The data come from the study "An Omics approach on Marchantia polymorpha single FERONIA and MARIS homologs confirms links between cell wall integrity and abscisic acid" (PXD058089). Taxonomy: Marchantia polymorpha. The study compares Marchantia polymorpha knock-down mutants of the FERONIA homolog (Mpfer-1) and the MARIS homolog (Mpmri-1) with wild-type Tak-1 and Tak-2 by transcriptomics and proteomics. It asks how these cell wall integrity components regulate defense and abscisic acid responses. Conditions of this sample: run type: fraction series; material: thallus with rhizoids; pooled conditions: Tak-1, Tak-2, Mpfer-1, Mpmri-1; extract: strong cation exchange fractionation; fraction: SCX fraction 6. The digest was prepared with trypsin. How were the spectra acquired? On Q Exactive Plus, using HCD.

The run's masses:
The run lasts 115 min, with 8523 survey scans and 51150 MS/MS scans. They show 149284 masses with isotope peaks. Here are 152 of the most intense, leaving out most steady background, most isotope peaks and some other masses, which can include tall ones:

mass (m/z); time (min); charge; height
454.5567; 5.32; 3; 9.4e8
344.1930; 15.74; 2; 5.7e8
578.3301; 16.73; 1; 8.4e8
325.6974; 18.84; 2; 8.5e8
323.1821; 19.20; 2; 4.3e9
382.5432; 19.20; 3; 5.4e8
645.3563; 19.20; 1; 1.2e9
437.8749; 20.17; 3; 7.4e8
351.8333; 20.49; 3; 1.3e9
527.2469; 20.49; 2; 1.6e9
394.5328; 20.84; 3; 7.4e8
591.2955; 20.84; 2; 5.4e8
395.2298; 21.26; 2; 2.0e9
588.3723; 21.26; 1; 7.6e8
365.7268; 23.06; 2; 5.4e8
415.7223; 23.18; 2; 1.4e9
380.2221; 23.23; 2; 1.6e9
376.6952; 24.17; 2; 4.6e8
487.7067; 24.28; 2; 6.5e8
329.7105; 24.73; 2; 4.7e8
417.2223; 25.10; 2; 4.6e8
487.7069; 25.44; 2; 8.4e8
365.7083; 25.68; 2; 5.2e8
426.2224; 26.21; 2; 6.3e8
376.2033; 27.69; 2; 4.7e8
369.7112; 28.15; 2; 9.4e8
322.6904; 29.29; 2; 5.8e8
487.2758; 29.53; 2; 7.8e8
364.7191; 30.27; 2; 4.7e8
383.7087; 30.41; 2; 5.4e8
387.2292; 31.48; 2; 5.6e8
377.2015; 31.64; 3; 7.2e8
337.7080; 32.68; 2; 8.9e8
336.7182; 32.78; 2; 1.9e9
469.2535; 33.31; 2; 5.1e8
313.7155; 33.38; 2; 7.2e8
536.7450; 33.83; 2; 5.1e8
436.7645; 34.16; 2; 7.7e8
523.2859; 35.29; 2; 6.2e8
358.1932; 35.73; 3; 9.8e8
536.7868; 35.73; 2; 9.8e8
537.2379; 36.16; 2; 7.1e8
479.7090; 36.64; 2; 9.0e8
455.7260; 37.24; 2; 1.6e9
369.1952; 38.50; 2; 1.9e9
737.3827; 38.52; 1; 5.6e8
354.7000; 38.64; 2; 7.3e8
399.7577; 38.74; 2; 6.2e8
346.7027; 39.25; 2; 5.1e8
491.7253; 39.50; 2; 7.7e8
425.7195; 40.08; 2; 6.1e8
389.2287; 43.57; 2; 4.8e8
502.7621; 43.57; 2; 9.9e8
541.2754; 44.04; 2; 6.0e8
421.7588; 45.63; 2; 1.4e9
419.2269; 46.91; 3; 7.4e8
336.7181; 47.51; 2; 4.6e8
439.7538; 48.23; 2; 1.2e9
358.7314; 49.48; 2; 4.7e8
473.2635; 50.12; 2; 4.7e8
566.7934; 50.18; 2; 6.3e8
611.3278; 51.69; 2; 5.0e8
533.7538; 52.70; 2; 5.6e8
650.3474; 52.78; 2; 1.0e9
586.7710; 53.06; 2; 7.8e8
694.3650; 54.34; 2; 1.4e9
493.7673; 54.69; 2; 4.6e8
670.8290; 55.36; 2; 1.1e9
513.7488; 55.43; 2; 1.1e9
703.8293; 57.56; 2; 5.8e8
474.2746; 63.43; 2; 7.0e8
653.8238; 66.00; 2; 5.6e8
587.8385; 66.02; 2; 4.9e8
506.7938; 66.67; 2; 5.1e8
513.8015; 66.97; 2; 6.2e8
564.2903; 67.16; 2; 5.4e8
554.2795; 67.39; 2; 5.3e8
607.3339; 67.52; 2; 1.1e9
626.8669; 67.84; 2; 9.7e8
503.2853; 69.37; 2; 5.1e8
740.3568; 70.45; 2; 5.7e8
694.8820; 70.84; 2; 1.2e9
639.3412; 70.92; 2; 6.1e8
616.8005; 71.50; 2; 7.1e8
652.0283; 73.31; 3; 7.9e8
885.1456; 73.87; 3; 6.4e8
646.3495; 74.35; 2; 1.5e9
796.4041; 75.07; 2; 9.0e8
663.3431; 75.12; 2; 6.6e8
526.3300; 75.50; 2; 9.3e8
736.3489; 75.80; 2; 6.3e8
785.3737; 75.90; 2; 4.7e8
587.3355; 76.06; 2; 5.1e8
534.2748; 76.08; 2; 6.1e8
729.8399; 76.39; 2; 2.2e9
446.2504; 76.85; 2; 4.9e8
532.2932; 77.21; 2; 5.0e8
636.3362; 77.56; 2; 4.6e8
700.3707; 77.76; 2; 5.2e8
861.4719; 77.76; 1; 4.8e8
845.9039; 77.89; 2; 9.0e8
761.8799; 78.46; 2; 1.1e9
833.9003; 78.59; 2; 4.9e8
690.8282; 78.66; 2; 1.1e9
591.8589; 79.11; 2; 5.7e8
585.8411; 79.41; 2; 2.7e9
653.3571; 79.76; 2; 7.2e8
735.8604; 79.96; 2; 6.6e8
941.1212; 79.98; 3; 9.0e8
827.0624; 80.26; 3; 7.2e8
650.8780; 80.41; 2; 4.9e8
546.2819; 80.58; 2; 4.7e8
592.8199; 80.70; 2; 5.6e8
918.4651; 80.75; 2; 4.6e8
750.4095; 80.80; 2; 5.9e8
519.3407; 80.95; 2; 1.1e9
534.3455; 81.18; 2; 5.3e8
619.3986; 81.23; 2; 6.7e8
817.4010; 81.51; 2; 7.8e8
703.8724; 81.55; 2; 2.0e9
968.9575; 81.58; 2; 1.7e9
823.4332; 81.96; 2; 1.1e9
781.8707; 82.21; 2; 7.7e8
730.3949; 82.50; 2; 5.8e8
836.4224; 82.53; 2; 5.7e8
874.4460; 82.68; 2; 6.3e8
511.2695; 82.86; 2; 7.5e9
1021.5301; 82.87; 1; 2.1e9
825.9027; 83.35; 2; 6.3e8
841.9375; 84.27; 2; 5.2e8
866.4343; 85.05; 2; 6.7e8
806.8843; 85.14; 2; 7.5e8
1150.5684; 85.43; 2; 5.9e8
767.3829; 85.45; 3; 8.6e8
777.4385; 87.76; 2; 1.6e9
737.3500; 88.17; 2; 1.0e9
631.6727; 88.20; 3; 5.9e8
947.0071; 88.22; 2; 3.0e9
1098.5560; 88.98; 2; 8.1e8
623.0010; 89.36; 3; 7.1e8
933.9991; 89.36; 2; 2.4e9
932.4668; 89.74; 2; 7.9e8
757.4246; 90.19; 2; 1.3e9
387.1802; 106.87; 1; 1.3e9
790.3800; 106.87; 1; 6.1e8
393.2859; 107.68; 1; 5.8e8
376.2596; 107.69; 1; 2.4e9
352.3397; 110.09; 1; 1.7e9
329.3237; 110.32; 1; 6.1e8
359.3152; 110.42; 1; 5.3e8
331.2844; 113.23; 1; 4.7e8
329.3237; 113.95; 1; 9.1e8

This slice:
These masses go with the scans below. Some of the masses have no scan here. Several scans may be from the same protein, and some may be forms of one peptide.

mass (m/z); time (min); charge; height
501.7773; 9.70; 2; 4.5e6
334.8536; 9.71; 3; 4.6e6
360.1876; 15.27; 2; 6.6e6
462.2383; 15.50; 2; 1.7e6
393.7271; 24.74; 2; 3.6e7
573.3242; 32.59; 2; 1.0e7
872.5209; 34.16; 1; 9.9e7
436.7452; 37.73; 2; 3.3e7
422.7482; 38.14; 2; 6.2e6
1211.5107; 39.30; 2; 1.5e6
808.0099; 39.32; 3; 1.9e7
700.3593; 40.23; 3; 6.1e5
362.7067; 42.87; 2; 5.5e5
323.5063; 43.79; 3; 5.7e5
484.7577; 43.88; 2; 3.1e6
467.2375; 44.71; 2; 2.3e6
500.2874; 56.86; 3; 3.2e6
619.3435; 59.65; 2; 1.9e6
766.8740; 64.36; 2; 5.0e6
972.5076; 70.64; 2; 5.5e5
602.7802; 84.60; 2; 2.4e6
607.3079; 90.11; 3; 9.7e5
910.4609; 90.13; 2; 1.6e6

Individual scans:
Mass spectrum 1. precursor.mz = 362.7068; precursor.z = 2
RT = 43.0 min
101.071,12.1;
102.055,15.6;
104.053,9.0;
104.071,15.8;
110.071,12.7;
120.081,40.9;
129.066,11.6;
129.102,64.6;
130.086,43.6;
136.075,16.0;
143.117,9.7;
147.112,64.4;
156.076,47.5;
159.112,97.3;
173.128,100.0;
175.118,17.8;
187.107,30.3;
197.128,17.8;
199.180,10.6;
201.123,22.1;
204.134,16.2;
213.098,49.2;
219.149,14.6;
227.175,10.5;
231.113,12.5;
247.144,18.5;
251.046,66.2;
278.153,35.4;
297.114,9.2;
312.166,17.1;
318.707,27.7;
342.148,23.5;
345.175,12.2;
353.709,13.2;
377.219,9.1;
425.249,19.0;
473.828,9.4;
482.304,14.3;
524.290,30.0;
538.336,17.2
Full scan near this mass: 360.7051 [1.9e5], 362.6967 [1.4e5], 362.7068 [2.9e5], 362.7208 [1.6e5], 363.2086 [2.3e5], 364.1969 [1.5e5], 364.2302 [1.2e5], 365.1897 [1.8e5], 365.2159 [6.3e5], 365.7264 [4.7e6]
Match: unidentified

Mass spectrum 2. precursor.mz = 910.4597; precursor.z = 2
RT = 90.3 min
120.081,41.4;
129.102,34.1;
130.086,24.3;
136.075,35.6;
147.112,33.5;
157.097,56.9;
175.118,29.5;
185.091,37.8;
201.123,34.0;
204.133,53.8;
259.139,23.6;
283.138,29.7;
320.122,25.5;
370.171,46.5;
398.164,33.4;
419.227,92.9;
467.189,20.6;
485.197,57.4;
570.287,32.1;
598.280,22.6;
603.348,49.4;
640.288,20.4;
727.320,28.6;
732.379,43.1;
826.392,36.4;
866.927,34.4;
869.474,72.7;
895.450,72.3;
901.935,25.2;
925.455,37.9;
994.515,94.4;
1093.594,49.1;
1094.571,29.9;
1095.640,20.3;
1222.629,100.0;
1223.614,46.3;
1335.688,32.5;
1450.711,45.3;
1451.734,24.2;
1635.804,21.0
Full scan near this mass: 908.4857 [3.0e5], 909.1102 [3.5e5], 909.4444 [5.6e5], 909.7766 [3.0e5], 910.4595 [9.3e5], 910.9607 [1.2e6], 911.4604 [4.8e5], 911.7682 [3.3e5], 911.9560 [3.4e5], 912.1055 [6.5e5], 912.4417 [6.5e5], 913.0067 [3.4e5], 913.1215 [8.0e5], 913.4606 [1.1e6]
Match: SPGQDIEVVYEAISQGK (99%)
From: Phenylalanine ammonia-lyase (Mp_1g10150, A0AAF6ANI9)
Fragment matches:
- 129.102: y1-H2O
- 130.086: y1-NH3
- 136.075: imm Y
- 147.112: y1
- 157.097: a2
- 185.091: b2
- 201.123: int(IS)
- 204.133: y2
- 283.138: int(PGQ)
- 370.171: b4
- 398.164: int(PGQD)
- 419.227: y4
- 467.189: b5-H2O
- 485.197: b5
- 570.287: a6
- 598.280: b6
- 603.348: y6
- 640.288: int(PGQDIE)
- 727.320: b7
- 732.379: y7
- 826.392: b8
- 866.927: y16++
- 895.450: y8
- 901.935: prec-NH3++
- 925.455: b9
- 994.515: y9
- 1093.594: y10
- 1222.629: y11
- 1635.804: y15

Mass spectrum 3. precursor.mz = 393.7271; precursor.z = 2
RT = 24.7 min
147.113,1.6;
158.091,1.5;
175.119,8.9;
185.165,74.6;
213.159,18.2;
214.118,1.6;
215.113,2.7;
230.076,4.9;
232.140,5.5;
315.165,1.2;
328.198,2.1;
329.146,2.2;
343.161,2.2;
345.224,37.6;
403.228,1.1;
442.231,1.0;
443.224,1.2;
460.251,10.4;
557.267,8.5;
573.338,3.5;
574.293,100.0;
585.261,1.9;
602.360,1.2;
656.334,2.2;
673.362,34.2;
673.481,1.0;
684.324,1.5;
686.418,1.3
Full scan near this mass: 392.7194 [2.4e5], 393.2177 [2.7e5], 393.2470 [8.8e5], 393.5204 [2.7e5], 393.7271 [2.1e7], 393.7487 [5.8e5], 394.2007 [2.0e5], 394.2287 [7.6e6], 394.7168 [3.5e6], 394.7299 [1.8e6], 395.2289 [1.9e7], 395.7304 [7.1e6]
Match: LVNDIGR (65%); alternatively IVNDIGR (35%)
From: Intron-binding protein aquarius (AXG93_1952s1110, A0A176WNA2)
Fragment matches, taking the likeliest candidate:
- 158.091: y1-NH3
- 175.119: y1
- 185.165: a2
- 213.159: b2
- 214.118: int(VN)
- 215.113: y2-NH3
- 230.076: int(ND)
- 232.140: y2
- 328.198: y3-NH3
- 329.146: int(VND)
- 343.161: int(NDI)
- 345.224: y3
- 442.231: b4
- 443.224: y4-NH3
- 460.251: y4
- 557.267: y5-NH3
- 574.293: y5
- 656.334: y6-NH3
- 673.362: y6

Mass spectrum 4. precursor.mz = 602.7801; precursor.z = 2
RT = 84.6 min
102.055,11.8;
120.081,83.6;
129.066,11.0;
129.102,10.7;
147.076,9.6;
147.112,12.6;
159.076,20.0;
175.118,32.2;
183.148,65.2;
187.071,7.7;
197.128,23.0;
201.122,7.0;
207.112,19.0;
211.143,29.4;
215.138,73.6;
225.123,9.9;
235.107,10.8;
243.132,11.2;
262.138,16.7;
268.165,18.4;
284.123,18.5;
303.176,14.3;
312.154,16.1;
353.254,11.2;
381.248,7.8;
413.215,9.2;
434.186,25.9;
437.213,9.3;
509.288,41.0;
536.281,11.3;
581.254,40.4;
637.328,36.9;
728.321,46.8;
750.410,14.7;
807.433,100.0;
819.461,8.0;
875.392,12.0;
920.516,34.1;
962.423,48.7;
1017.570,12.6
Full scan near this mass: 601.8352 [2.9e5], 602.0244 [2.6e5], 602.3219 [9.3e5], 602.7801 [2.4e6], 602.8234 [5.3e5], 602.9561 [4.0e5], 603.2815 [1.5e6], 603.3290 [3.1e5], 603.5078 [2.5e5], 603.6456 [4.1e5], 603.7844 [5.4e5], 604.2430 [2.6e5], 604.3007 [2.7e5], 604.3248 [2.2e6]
Match: EISFFFGDDK (99%)
From: Nucleoside diphosphate kinase (Mp_3g24660, A0AAF6B4F0)
Fragment matches:
- 102.055: a1
- 120.081: imm F
- 129.102: y1-H2O
- 147.112: y1
- 201.122: int(IS)
- 207.112: int(SF-CO)
- 215.138: a2
- 225.123: b2-H2O
- 235.107: int(SF)
- 243.132: b2
- 262.138: y2
- 312.154: b3-H2O
- 434.186: y4
- 581.254: y5
- 728.321: y6
- 875.392: y7
- 962.423: y8

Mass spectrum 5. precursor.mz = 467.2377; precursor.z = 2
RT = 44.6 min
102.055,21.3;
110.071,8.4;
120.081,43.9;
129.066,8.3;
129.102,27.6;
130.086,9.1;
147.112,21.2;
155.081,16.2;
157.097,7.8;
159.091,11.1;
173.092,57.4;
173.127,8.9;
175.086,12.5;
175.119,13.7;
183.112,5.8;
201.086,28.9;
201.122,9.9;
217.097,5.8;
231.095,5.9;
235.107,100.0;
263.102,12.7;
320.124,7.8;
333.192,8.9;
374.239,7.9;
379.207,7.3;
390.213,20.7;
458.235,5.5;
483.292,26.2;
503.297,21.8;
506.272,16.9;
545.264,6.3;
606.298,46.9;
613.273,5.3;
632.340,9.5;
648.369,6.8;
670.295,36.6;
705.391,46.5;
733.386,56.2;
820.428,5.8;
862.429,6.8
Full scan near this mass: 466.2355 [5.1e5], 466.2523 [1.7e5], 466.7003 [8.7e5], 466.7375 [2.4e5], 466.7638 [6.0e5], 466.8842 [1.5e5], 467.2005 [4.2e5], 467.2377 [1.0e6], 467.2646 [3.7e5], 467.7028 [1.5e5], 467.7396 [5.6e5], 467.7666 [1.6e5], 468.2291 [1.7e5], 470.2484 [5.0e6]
Match: AETELGWK (99%)
From: UDP-glucose 4-epimerase (AXG93_1864s1280, A0A176WQX0)
Fragment matches:
- 102.055: imm E
- 129.102: y1-H2O
- 130.086: y1-NH3
- 147.112: y1
- 159.091: imm W
- 173.092: a2
- 201.086: b2
- 333.192: y2
- 390.213: y3
- 458.235: prec-H2O++
- 503.297: y4
- 632.340: y5
- 733.386: y6
- 862.429: y7
Probable second peptide in the scan: DFGM(ox)SGFR, 2+, precursor 466.70. Ions: y1 175.119, b2 263.102, b3 320.124, y3 379.207, y5 613.273, y6 670.295

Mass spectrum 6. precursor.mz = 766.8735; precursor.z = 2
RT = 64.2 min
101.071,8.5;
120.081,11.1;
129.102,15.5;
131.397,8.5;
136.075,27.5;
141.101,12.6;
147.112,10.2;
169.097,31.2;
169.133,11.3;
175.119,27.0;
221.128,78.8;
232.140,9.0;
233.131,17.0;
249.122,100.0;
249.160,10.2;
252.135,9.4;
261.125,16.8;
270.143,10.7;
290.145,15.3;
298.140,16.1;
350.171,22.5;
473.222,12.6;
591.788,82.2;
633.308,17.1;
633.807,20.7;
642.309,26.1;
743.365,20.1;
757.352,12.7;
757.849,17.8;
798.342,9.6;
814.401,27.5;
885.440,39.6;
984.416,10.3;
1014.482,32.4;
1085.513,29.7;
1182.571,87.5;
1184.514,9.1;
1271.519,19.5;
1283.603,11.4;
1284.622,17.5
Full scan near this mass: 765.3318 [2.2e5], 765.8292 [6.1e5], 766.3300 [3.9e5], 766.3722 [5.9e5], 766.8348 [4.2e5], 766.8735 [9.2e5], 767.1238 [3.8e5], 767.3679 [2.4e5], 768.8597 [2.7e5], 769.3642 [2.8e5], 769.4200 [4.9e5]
Match: TFTPAEAANRPEDL at M+1 (99%)
From: BolA-like protein (AXG93_4316s1400, A0A176VSC0)
Fragment matches:
- 120.081: imm F
- 141.101: int(PA-CO)
- 169.097: int(PA)
- 221.128: a2
- 249.122: b2
- 252.135: int(TPA-H2O)
- 270.143: int(TPA)
- 298.140: int(PAE)
- 350.171: b3
- 473.222: y4
- 591.788: y11++
- 633.308: y12-H2O++
- 633.807: y12-H2O++ isotope
- 642.309: y12++
- 743.365: y6
- 757.849: prec-NH3++
- 814.401: y7
- 885.440: y8
- 1014.482: y9
- 1085.513: y10
- 1182.571: y11
- 1283.603: y12

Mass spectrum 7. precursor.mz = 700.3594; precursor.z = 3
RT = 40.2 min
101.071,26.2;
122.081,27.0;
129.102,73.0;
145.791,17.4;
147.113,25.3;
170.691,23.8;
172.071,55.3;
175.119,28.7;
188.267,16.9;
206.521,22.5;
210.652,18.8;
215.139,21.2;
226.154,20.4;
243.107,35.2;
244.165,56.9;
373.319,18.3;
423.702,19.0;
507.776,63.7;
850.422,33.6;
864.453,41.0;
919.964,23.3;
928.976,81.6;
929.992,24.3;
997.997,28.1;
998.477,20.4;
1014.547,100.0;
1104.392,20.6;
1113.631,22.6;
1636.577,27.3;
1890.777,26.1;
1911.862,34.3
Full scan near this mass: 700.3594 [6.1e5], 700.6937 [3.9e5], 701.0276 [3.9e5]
Match: NGAEGENVSKVPESISEKPK (90%)
From: Intron-binding protein aquarius (AXG93_1952s1110, A0A176WNA2)
Fragment matches:
- 129.102: y1-H2O
- 147.113: y1
- 172.071: b2
- 226.154: y2-H2O
- 243.107: b3
- 244.165: y2
- 507.776: y9++
- 864.453: y16++
- 919.964: y17-H2O++
- 928.976: y17++
- 1014.547: y9
- 1113.631: y10

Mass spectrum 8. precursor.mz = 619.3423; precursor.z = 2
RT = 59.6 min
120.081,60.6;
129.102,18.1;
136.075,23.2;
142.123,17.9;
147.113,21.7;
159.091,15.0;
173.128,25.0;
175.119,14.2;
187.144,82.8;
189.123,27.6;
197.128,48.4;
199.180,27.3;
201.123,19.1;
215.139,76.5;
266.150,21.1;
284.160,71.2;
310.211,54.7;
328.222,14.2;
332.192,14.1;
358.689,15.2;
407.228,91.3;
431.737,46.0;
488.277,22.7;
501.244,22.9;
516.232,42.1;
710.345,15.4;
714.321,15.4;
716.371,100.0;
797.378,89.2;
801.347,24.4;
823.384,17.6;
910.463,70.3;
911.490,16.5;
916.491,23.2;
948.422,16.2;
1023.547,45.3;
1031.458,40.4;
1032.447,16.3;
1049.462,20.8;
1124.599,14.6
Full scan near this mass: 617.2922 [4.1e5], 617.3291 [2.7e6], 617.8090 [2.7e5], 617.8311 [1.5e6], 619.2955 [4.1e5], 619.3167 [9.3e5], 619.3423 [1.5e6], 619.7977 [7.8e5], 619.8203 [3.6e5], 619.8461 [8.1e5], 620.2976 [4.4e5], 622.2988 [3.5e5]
Match: ITILSTYNGQK (99%)
From: Intron-binding protein aquarius (AXG93_1952s1110, A0A176WNA2)
Fragment matches:
- 129.102: y1-H2O
- 136.075: imm Y
- 147.113: y1
- 173.128: int(LS-CO)
- 187.144: a2
- 197.128: b2-H2O
- 201.123: int(LS)
- 215.139: b2
- 310.211: b3-H2O
- 328.222: b3
- 332.192: y3
- 710.345: y6
- 797.378: y7
- 910.463: y8
- 1023.547: y9
- 1124.599: y10

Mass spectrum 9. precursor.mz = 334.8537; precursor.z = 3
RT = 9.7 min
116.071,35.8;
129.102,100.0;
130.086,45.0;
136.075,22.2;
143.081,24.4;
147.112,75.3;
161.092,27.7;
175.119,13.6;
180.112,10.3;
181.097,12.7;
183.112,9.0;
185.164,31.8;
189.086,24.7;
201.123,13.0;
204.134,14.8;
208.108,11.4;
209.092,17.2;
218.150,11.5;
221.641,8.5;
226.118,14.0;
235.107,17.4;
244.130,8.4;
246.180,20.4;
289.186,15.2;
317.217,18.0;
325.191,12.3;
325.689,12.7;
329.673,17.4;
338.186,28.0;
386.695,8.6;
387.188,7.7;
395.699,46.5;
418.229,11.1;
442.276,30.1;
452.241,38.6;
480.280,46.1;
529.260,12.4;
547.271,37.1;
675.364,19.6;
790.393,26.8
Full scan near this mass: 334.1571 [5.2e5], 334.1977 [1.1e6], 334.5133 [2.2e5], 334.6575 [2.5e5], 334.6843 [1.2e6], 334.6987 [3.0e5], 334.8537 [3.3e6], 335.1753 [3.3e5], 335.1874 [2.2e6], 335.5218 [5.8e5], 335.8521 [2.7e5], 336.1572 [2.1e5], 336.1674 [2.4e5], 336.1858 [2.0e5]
Match: VLDKEEAAK (99%)
From: Intron-binding protein aquarius (AXG93_1952s1110, A0A176WNA2)
Fragment matches:
- 129.102: y1-H2O
- 130.086: y1-NH3
- 143.081: int(AA)
- 147.112: y1
- 185.164: a2
- 201.123: y2-NH3
- 218.150: y2
- 244.130: int(DK)
- 289.186: y3
- 329.673: y6-NH3++
- 338.186: y6++
- 386.695: y7-H2O++
- 387.188: y7-NH3++
- 395.699: y7++
- 418.229: y4
- 452.241: y8++
- 529.260: y5-H2O
- 547.271: y5
- 675.364: y6
- 790.393: y7

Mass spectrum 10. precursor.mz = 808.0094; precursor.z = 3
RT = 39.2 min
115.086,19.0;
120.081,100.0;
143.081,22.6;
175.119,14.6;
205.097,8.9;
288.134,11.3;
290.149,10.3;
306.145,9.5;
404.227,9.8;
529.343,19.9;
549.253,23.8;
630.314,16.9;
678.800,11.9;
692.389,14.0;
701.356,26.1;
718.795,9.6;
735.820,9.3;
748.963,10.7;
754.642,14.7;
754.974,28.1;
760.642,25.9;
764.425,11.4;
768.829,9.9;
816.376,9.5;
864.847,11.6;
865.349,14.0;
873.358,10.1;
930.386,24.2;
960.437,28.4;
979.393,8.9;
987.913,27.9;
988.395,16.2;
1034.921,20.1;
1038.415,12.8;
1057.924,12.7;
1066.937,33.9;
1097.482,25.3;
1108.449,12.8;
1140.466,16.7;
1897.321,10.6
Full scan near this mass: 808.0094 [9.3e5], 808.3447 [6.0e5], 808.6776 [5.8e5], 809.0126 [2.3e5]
Match: AAFGTDNQM(ox)NC(cam)VHGSDAPESAAR (99%)
From: Nucleoside diphosphate kinase (Mp_3g24660, A0AAF6B4F0)
Fragment matches:
- 115.086: a2
- 120.081: imm F
- 143.081: b2
- 175.119: y1
- 205.097: int(FG)
- 288.134: int(FGT-H2O)
- 290.149: b3
- 306.145: int(FGT)
- 404.227: y4
- 549.253: y11++
- 630.314: y6
- 678.800: y13++
- 701.356: y7
- 735.820: y14++
- 816.376: y8
- 864.847: y16-NH3++
- 865.349: y16-NH3++ isotope
- 873.358: y16++
- 930.386: y17++
- 960.437: y10
- 979.393: y18-NH3++
- 987.913: y18++
- 1038.415: y19++
- 1057.924: y20-H2O++
- 1066.937: y20++
- 1097.482: y11
- 1140.466: y21++

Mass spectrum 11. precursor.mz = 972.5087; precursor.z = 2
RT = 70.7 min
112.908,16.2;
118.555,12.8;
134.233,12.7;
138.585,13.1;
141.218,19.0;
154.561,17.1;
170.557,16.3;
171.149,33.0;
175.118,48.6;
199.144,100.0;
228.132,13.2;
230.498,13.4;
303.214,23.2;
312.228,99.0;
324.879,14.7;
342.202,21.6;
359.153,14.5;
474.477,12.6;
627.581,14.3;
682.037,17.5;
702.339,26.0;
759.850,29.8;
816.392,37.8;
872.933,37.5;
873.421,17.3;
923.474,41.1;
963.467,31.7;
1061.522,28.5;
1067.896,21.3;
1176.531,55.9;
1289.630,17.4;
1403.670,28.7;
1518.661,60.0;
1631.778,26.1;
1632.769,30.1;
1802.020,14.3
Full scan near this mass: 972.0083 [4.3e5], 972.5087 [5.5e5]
Match: VVIIDNLDNSEEEAVKR at M+1 (99%)
From: UDP-glucose 4-epimerase (AXG93_1864s1280, A0A176WQX0)
Fragment matches:
- 171.149: a2
- 175.118: y1
- 199.144: b2
- 228.132: int(NL)
- 303.214: y2
- 312.228: b3
- 342.202: int(IID)
- 702.339: y12++
- 759.850: y13++
- 816.392: y14++
- 872.933: y15++
- 1061.522: y9
- 1176.531: y10
- 1289.630: y11
- 1403.670: y12
- 1631.778: y14
- 1632.769: y14 isotope

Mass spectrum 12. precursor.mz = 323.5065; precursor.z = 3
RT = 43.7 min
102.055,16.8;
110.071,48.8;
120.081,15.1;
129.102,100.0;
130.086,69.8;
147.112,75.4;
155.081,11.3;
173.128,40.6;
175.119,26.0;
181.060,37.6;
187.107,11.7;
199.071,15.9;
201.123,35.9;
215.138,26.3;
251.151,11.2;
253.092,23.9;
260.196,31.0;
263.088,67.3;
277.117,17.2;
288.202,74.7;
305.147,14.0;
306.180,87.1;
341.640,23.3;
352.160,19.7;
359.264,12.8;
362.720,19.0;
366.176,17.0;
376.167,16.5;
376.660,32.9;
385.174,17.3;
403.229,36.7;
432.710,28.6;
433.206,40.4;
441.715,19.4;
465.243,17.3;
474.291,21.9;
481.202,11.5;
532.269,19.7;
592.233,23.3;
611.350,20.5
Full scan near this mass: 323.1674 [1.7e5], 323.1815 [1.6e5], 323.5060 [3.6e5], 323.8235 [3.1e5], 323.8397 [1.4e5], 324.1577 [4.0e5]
Match: EDIHDVLK (99%)
From: Intron-binding protein aquarius (AXG93_1952s1110, A0A176WNA2)
Fragment matches:
- 102.055: a1
- 110.071: imm H
- 129.102: y1-H2O
- 130.086: y1-NH3
- 147.112: y1
- 260.196: y2
- 306.180: y5++
- 352.160: int(HDV)
- 359.264: y3
- 362.720: y6++
- 366.176: int(DIH)
- 465.243: int(IHDV)
- 474.291: y4
- 481.202: int(DIHD)
- 592.233: b5-H2O
- 611.350: y5

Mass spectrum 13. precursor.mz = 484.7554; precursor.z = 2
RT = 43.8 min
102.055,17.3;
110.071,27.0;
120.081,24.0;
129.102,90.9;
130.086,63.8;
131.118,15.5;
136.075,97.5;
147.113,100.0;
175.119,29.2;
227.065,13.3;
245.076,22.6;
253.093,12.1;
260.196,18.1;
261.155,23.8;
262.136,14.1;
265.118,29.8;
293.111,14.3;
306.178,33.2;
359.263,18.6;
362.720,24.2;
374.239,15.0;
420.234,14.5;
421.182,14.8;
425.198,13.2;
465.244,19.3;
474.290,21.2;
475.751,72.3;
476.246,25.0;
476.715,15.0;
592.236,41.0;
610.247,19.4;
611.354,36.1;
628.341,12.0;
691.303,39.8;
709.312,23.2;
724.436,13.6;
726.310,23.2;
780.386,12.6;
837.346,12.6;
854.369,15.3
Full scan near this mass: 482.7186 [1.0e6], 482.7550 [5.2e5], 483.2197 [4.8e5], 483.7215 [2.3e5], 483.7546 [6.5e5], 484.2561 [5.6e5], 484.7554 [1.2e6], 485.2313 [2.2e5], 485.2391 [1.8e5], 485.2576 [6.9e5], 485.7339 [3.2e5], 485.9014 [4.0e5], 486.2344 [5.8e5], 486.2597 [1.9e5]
Same neutral mass as scan 12, at another charge and at about the same time. Recurring here: that scan's y1, y2, y3, y4, y5, y5++ and y6++.
Match: EDIHDVLK (99%)
From: Intron-binding protein aquarius (AXG93_1952s1110, A0A176WNA2)
Fragment matches:
- 102.055: a1
- 110.071: imm H
- 129.102: y1-H2O
- 130.086: y1-NH3
- 147.113: y1
- 227.065: b2-H2O
- 245.076: b2
- 253.093: int(HD)
- 260.196: y2
- 306.178: y5++
- 359.263: y3
- 362.720: y6++
- 420.234: y7++
- 465.244: int(IHDV)
- 474.290: y4
- 475.751: prec-H2O++
- 476.246: prec-NH3++
- 592.236: b5-H2O
- 610.247: b5
- 611.354: y5
- 691.303: b6-H2O
- 709.312: b6
- 724.436: y6

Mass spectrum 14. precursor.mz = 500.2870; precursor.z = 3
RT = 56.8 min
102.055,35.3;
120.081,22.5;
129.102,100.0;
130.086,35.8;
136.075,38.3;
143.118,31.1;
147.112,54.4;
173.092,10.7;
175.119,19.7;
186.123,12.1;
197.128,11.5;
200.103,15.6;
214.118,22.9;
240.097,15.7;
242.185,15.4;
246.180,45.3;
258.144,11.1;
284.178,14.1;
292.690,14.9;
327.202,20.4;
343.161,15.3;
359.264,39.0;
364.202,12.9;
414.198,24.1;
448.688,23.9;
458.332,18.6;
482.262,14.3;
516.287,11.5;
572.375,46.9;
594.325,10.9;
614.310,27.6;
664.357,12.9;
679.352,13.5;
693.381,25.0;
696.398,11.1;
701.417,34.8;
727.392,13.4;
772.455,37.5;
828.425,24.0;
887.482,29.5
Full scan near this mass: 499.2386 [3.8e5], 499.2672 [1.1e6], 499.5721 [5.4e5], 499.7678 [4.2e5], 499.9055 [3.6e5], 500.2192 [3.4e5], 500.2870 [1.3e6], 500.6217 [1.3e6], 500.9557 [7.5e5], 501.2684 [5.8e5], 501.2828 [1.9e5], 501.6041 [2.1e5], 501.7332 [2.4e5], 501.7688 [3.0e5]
Match: IKEQLDAENVIVK (99%)
From: BolA-like protein (AXG93_4316s1400, A0A176VSC0)
Fragment matches:
- 102.055: imm E
- 129.102: y1-H2O
- 130.086: y1-NH3
- 147.112: y1
- 186.123: int(NV-CO)
- 214.118: int(NV)
- 242.185: b2
- 246.180: y2
- 258.144: int(KE)
- 327.202: int(NVI)
- 343.161: int(ENV)
- 359.264: y3
- 364.202: b6++
- 414.198: int(AENV)
- 458.332: y4
- 482.262: b4-NH3
- 572.375: y5
- 693.381: y12++
- 701.417: y6
- 727.392: b6
- 772.455: y7
- 887.482: y8

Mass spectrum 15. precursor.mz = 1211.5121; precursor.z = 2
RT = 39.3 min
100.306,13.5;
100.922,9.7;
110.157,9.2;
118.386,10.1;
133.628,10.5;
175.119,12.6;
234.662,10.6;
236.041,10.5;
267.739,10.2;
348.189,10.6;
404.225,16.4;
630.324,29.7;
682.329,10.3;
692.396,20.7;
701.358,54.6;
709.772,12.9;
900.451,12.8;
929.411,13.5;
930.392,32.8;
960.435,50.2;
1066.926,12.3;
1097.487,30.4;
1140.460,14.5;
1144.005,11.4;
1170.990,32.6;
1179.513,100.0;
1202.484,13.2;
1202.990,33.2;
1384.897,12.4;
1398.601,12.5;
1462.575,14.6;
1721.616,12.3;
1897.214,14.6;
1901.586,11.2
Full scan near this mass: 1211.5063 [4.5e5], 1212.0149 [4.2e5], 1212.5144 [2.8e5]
Same neutral mass as scan 10, at another charge and at about the same time. Recurring here: scan 10's y4, y6, y7, y10, y11, y17++, y20++ and y21++.
Match: AAFGTDNQM(ox)NC(cam)VHGSDAPESAAR (90%)
From: Nucleoside diphosphate kinase (Mp_3g24660, A0AAF6B4F0)
Fragment matches:
- 175.119: y1
- 404.225: y4
- 630.324: y6
- 701.358: y7
- 930.392: y17++
- 960.435: y10
- 1066.926: y20++
- 1097.487: y11
- 1140.460: y21++
- 1179.513: prec-CH4SO++
- 1202.484: prec-H2O++
- 1202.990: prec-NH3++
- 1462.575: b13

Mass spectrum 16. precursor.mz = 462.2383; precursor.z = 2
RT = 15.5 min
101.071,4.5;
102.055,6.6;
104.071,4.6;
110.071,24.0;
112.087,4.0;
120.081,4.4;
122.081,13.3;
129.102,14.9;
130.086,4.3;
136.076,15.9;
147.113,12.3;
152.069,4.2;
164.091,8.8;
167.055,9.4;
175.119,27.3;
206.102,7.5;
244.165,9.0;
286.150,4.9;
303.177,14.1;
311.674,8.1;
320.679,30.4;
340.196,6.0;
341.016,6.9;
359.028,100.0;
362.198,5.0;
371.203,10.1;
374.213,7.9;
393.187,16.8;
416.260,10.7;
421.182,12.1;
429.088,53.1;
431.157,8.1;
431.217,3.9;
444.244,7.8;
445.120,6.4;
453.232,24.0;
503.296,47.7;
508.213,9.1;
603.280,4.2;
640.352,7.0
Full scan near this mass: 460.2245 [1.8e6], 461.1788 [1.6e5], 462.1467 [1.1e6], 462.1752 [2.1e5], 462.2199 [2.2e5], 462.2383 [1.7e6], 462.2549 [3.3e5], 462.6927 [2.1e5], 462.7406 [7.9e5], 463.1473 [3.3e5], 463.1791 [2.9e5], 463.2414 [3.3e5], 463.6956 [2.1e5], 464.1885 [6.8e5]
Match: (pyro)-QATHSIQR (99%)
From: Phenylalanine ammonia-lyase (Mp_1g10150, A0AAF6ANI9)
Fragment matches:
- 101.071: imm Q
- 110.071: imm H
- 112.087: imm R-NH3
- 175.119: y1
- 286.150: y2-NH3
- 303.177: y2
- 311.674: y5-H2O++
- 320.679: y5++
- 362.198: y6-H2O++
- 371.203: y6++
- 393.187: a4
- 416.260: y3
- 421.182: b4
- 453.232: prec-H2O++
- 503.296: y4
- 508.213: b5
- 640.352: y5

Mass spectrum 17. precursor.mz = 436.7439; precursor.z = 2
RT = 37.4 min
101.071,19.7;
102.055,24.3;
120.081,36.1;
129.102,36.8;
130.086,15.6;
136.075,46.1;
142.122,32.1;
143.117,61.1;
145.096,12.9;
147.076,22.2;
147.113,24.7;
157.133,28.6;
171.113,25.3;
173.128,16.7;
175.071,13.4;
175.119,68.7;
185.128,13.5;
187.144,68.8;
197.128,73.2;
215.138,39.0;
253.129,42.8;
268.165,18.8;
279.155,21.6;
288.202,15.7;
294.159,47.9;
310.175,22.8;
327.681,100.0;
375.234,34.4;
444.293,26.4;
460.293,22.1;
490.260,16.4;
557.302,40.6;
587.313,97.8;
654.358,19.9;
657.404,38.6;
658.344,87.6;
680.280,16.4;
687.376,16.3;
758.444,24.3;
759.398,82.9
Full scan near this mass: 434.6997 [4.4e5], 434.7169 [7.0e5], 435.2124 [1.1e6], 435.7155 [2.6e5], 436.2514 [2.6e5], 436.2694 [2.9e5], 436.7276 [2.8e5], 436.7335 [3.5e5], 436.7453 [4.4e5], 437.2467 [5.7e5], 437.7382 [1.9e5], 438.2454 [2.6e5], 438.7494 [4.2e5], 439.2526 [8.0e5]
Match: ITAPDSIR (99%)
From: Nucleoside diphosphate kinase (Mp_3g24660, A0AAF6B4F0)
Fragment matches:
- 175.119: y1
- 187.144: a2
- 197.128: b2-H2O
- 215.138: b2
- 268.165: b3-H2O
- 288.202: y2
- 294.159: y5++
- 375.234: y3
- 490.260: y4
- 587.313: y5
- 658.344: y6
- 759.398: y7

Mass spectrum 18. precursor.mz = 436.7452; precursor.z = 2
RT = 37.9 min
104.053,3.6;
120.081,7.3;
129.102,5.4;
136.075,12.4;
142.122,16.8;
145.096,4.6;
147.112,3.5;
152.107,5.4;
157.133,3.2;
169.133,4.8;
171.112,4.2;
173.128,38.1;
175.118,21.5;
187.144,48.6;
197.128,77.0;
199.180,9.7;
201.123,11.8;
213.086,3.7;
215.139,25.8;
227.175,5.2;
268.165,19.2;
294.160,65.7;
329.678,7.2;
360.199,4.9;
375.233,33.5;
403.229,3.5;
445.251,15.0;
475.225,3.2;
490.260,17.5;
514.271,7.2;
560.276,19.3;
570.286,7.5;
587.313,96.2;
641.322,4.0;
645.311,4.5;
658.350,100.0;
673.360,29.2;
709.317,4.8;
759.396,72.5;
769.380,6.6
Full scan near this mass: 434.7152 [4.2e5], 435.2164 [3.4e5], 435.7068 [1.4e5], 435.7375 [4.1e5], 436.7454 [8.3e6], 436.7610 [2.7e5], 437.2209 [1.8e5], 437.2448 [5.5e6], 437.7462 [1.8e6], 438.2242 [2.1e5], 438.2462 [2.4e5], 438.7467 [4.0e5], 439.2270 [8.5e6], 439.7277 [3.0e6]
The same precursor as scan 17. Shared peaks include that scan's b2, y1, y3, y4, y5, y5++, y6 and y7.
Match: ITAPDSIR (99%)
From: Nucleoside diphosphate kinase (Mp_3g24660, A0AAF6B4F0)
Fragment matches:
- 173.128: int(SI-CO)
- 175.118: y1
- 187.144: a2
- 197.128: b2-H2O
- 201.123: int(SI)
- 213.086: int(PD)
- 215.139: b2
- 268.165: b3-H2O
- 294.160: y5++
- 329.678: y6++
- 375.233: y3
- 490.260: y4
- 570.286: y5-NH3
- 587.313: y5
- 641.322: y6-NH3
- 658.350: y6
- 759.396: y7

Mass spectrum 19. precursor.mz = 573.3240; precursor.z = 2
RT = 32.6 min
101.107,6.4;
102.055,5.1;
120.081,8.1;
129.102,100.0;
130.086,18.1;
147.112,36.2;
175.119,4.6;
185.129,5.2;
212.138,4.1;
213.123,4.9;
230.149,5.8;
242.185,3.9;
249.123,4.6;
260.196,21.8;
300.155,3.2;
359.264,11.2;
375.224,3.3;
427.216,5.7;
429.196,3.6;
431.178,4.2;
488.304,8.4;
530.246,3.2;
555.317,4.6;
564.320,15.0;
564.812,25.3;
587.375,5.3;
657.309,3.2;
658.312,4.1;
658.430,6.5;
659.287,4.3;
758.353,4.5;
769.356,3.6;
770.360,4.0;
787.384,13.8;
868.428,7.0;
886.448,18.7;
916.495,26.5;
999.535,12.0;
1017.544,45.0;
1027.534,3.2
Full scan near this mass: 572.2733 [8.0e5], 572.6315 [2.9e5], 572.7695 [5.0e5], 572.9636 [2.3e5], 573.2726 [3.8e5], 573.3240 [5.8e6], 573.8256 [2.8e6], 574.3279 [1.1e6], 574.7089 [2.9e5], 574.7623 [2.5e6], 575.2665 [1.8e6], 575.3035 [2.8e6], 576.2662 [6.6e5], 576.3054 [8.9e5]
Match: KTEEAVEVLK (99%)
From: Phenylalanine ammonia-lyase (Mp_1g10150, A0AAF6ANI9)
Fragment matches:
- 101.107: a1
- 102.055: imm E
- 129.102: y1-H2O
- 130.086: y1-NH3
- 147.112: y1
- 212.138: b2-H2O
- 213.123: b2-NH3
- 230.149: b2
- 242.185: y2-H2O
- 260.196: y2
- 300.155: int(EAV)
- 359.264: y3
- 429.196: int(EEAV)
- 431.178: int(TEEA)
- 488.304: y4
- 564.320: prec-H2O++
- 564.812: prec-NH3++
- 587.375: y5
- 770.360: b7-NH3
- 787.384: b7
- 886.448: b8
- 916.495: y8
- 999.535: b9
- 1017.544: y9

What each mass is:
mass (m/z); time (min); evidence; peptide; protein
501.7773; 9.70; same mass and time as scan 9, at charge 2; VLDKEEAAK; Intron-binding protein aquarius (A0A176WNA2)
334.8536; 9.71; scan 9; VLDKEEAAK; Intron-binding protein aquarius (A0A176WNA2)
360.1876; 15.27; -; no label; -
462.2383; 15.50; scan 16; (pyro)-QATHSIQR; Phenylalanine ammonia-lyase (A0AAF6ANI9)
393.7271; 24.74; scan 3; LVNDIGR (I or L uncertain); Intron-binding protein aquarius (A0A176WNA2)
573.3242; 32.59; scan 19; KTEEAVEVLK; Phenylalanine ammonia-lyase (A0AAF6ANI9)
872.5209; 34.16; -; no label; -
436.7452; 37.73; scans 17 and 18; ITAPDSIR; Nucleoside diphosphate kinase (A0AAF6B4F0)
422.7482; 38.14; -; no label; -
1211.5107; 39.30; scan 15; AAFGTDNQM(ox)NC(cam)VHGSDAPESAAR; Nucleoside diphosphate kinase (A0AAF6B4F0)
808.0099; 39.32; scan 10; AAFGTDNQM(ox)NC(cam)VHGSDAPESAAR; Nucleoside diphosphate kinase (A0AAF6B4F0)
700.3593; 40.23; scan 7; NGAEGENVSKVPESISEKPK; Intron-binding protein aquarius (A0A176WNA2)
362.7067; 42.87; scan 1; no label; -
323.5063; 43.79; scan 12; EDIHDVLK; Intron-binding protein aquarius (A0A176WNA2)
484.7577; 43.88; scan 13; EDIHDVLK; Intron-binding protein aquarius (A0A176WNA2)
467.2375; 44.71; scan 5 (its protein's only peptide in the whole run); AETELGWK; UDP-glucose 4-epimerase (A0A176WQX0) (rests on one peptide)
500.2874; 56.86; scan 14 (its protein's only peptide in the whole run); IKEQLDAENVIVK; BolA-like protein (A0A176VSC0) (rests on one peptide)
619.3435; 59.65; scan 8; ITILSTYNGQK; Intron-binding protein aquarius (A0A176WNA2)
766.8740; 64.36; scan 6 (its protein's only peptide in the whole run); TFTPAEAANRPEDL at M+1; BolA-like protein (A0A176VSC0) (rests on one peptide)
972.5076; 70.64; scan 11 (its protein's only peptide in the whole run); VVIIDNLDNSEEEAVKR at M+1; UDP-glucose 4-epimerase (A0A176WQX0) (rests on one peptide)
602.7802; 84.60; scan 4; EISFFFGDDK; Nucleoside diphosphate kinase (A0AAF6B4F0)
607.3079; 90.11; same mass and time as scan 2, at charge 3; SPGQDIEVVYEAISQGK; Phenylalanine ammonia-lyase (A0AAF6ANI9)
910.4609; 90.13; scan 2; SPGQDIEVVYEAISQGK; Phenylalanine ammonia-lyase (A0AAF6ANI9)

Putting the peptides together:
- Scans 2, 16 and 19: 3 peptides of Phenylalanine ammonia-lyase (Mp_1g10150, A0AAF6ANI9). These scans cover residues 375-382, 506-515 and 687-703 of its 722 residues.
- Scans 3, 7, 8, 9, 12 and 13: 5 peptides of Intron-binding protein aquarius (AXG93_1952s1110, A0A176WNA2). These scans cover residues 599-606, 690-698, 896-915, 1360-1370 and 1480-1486 of its 1709 residues.
- Scans 4, 10, 15, 17 and 18: 3 peptides of Nucleoside diphosphate kinase (Mp_3g24660, A0AAF6B4F0). These scans cover residues 120-160 of its 177 residues.
- Scans 5 and 11: 2 peptides of UDP-glucose 4-epimerase (AXG93_1864s1280, A0A176WQX0). These scans cover residues 43-59 and 384-391 of its 463 residues.
- Scans 6 and 14: 2 peptides of BolA-like protein (AXG93_4316s1400, A0A176VSC0). These scans cover residues 96-108 and 158-171 of its 171 residues.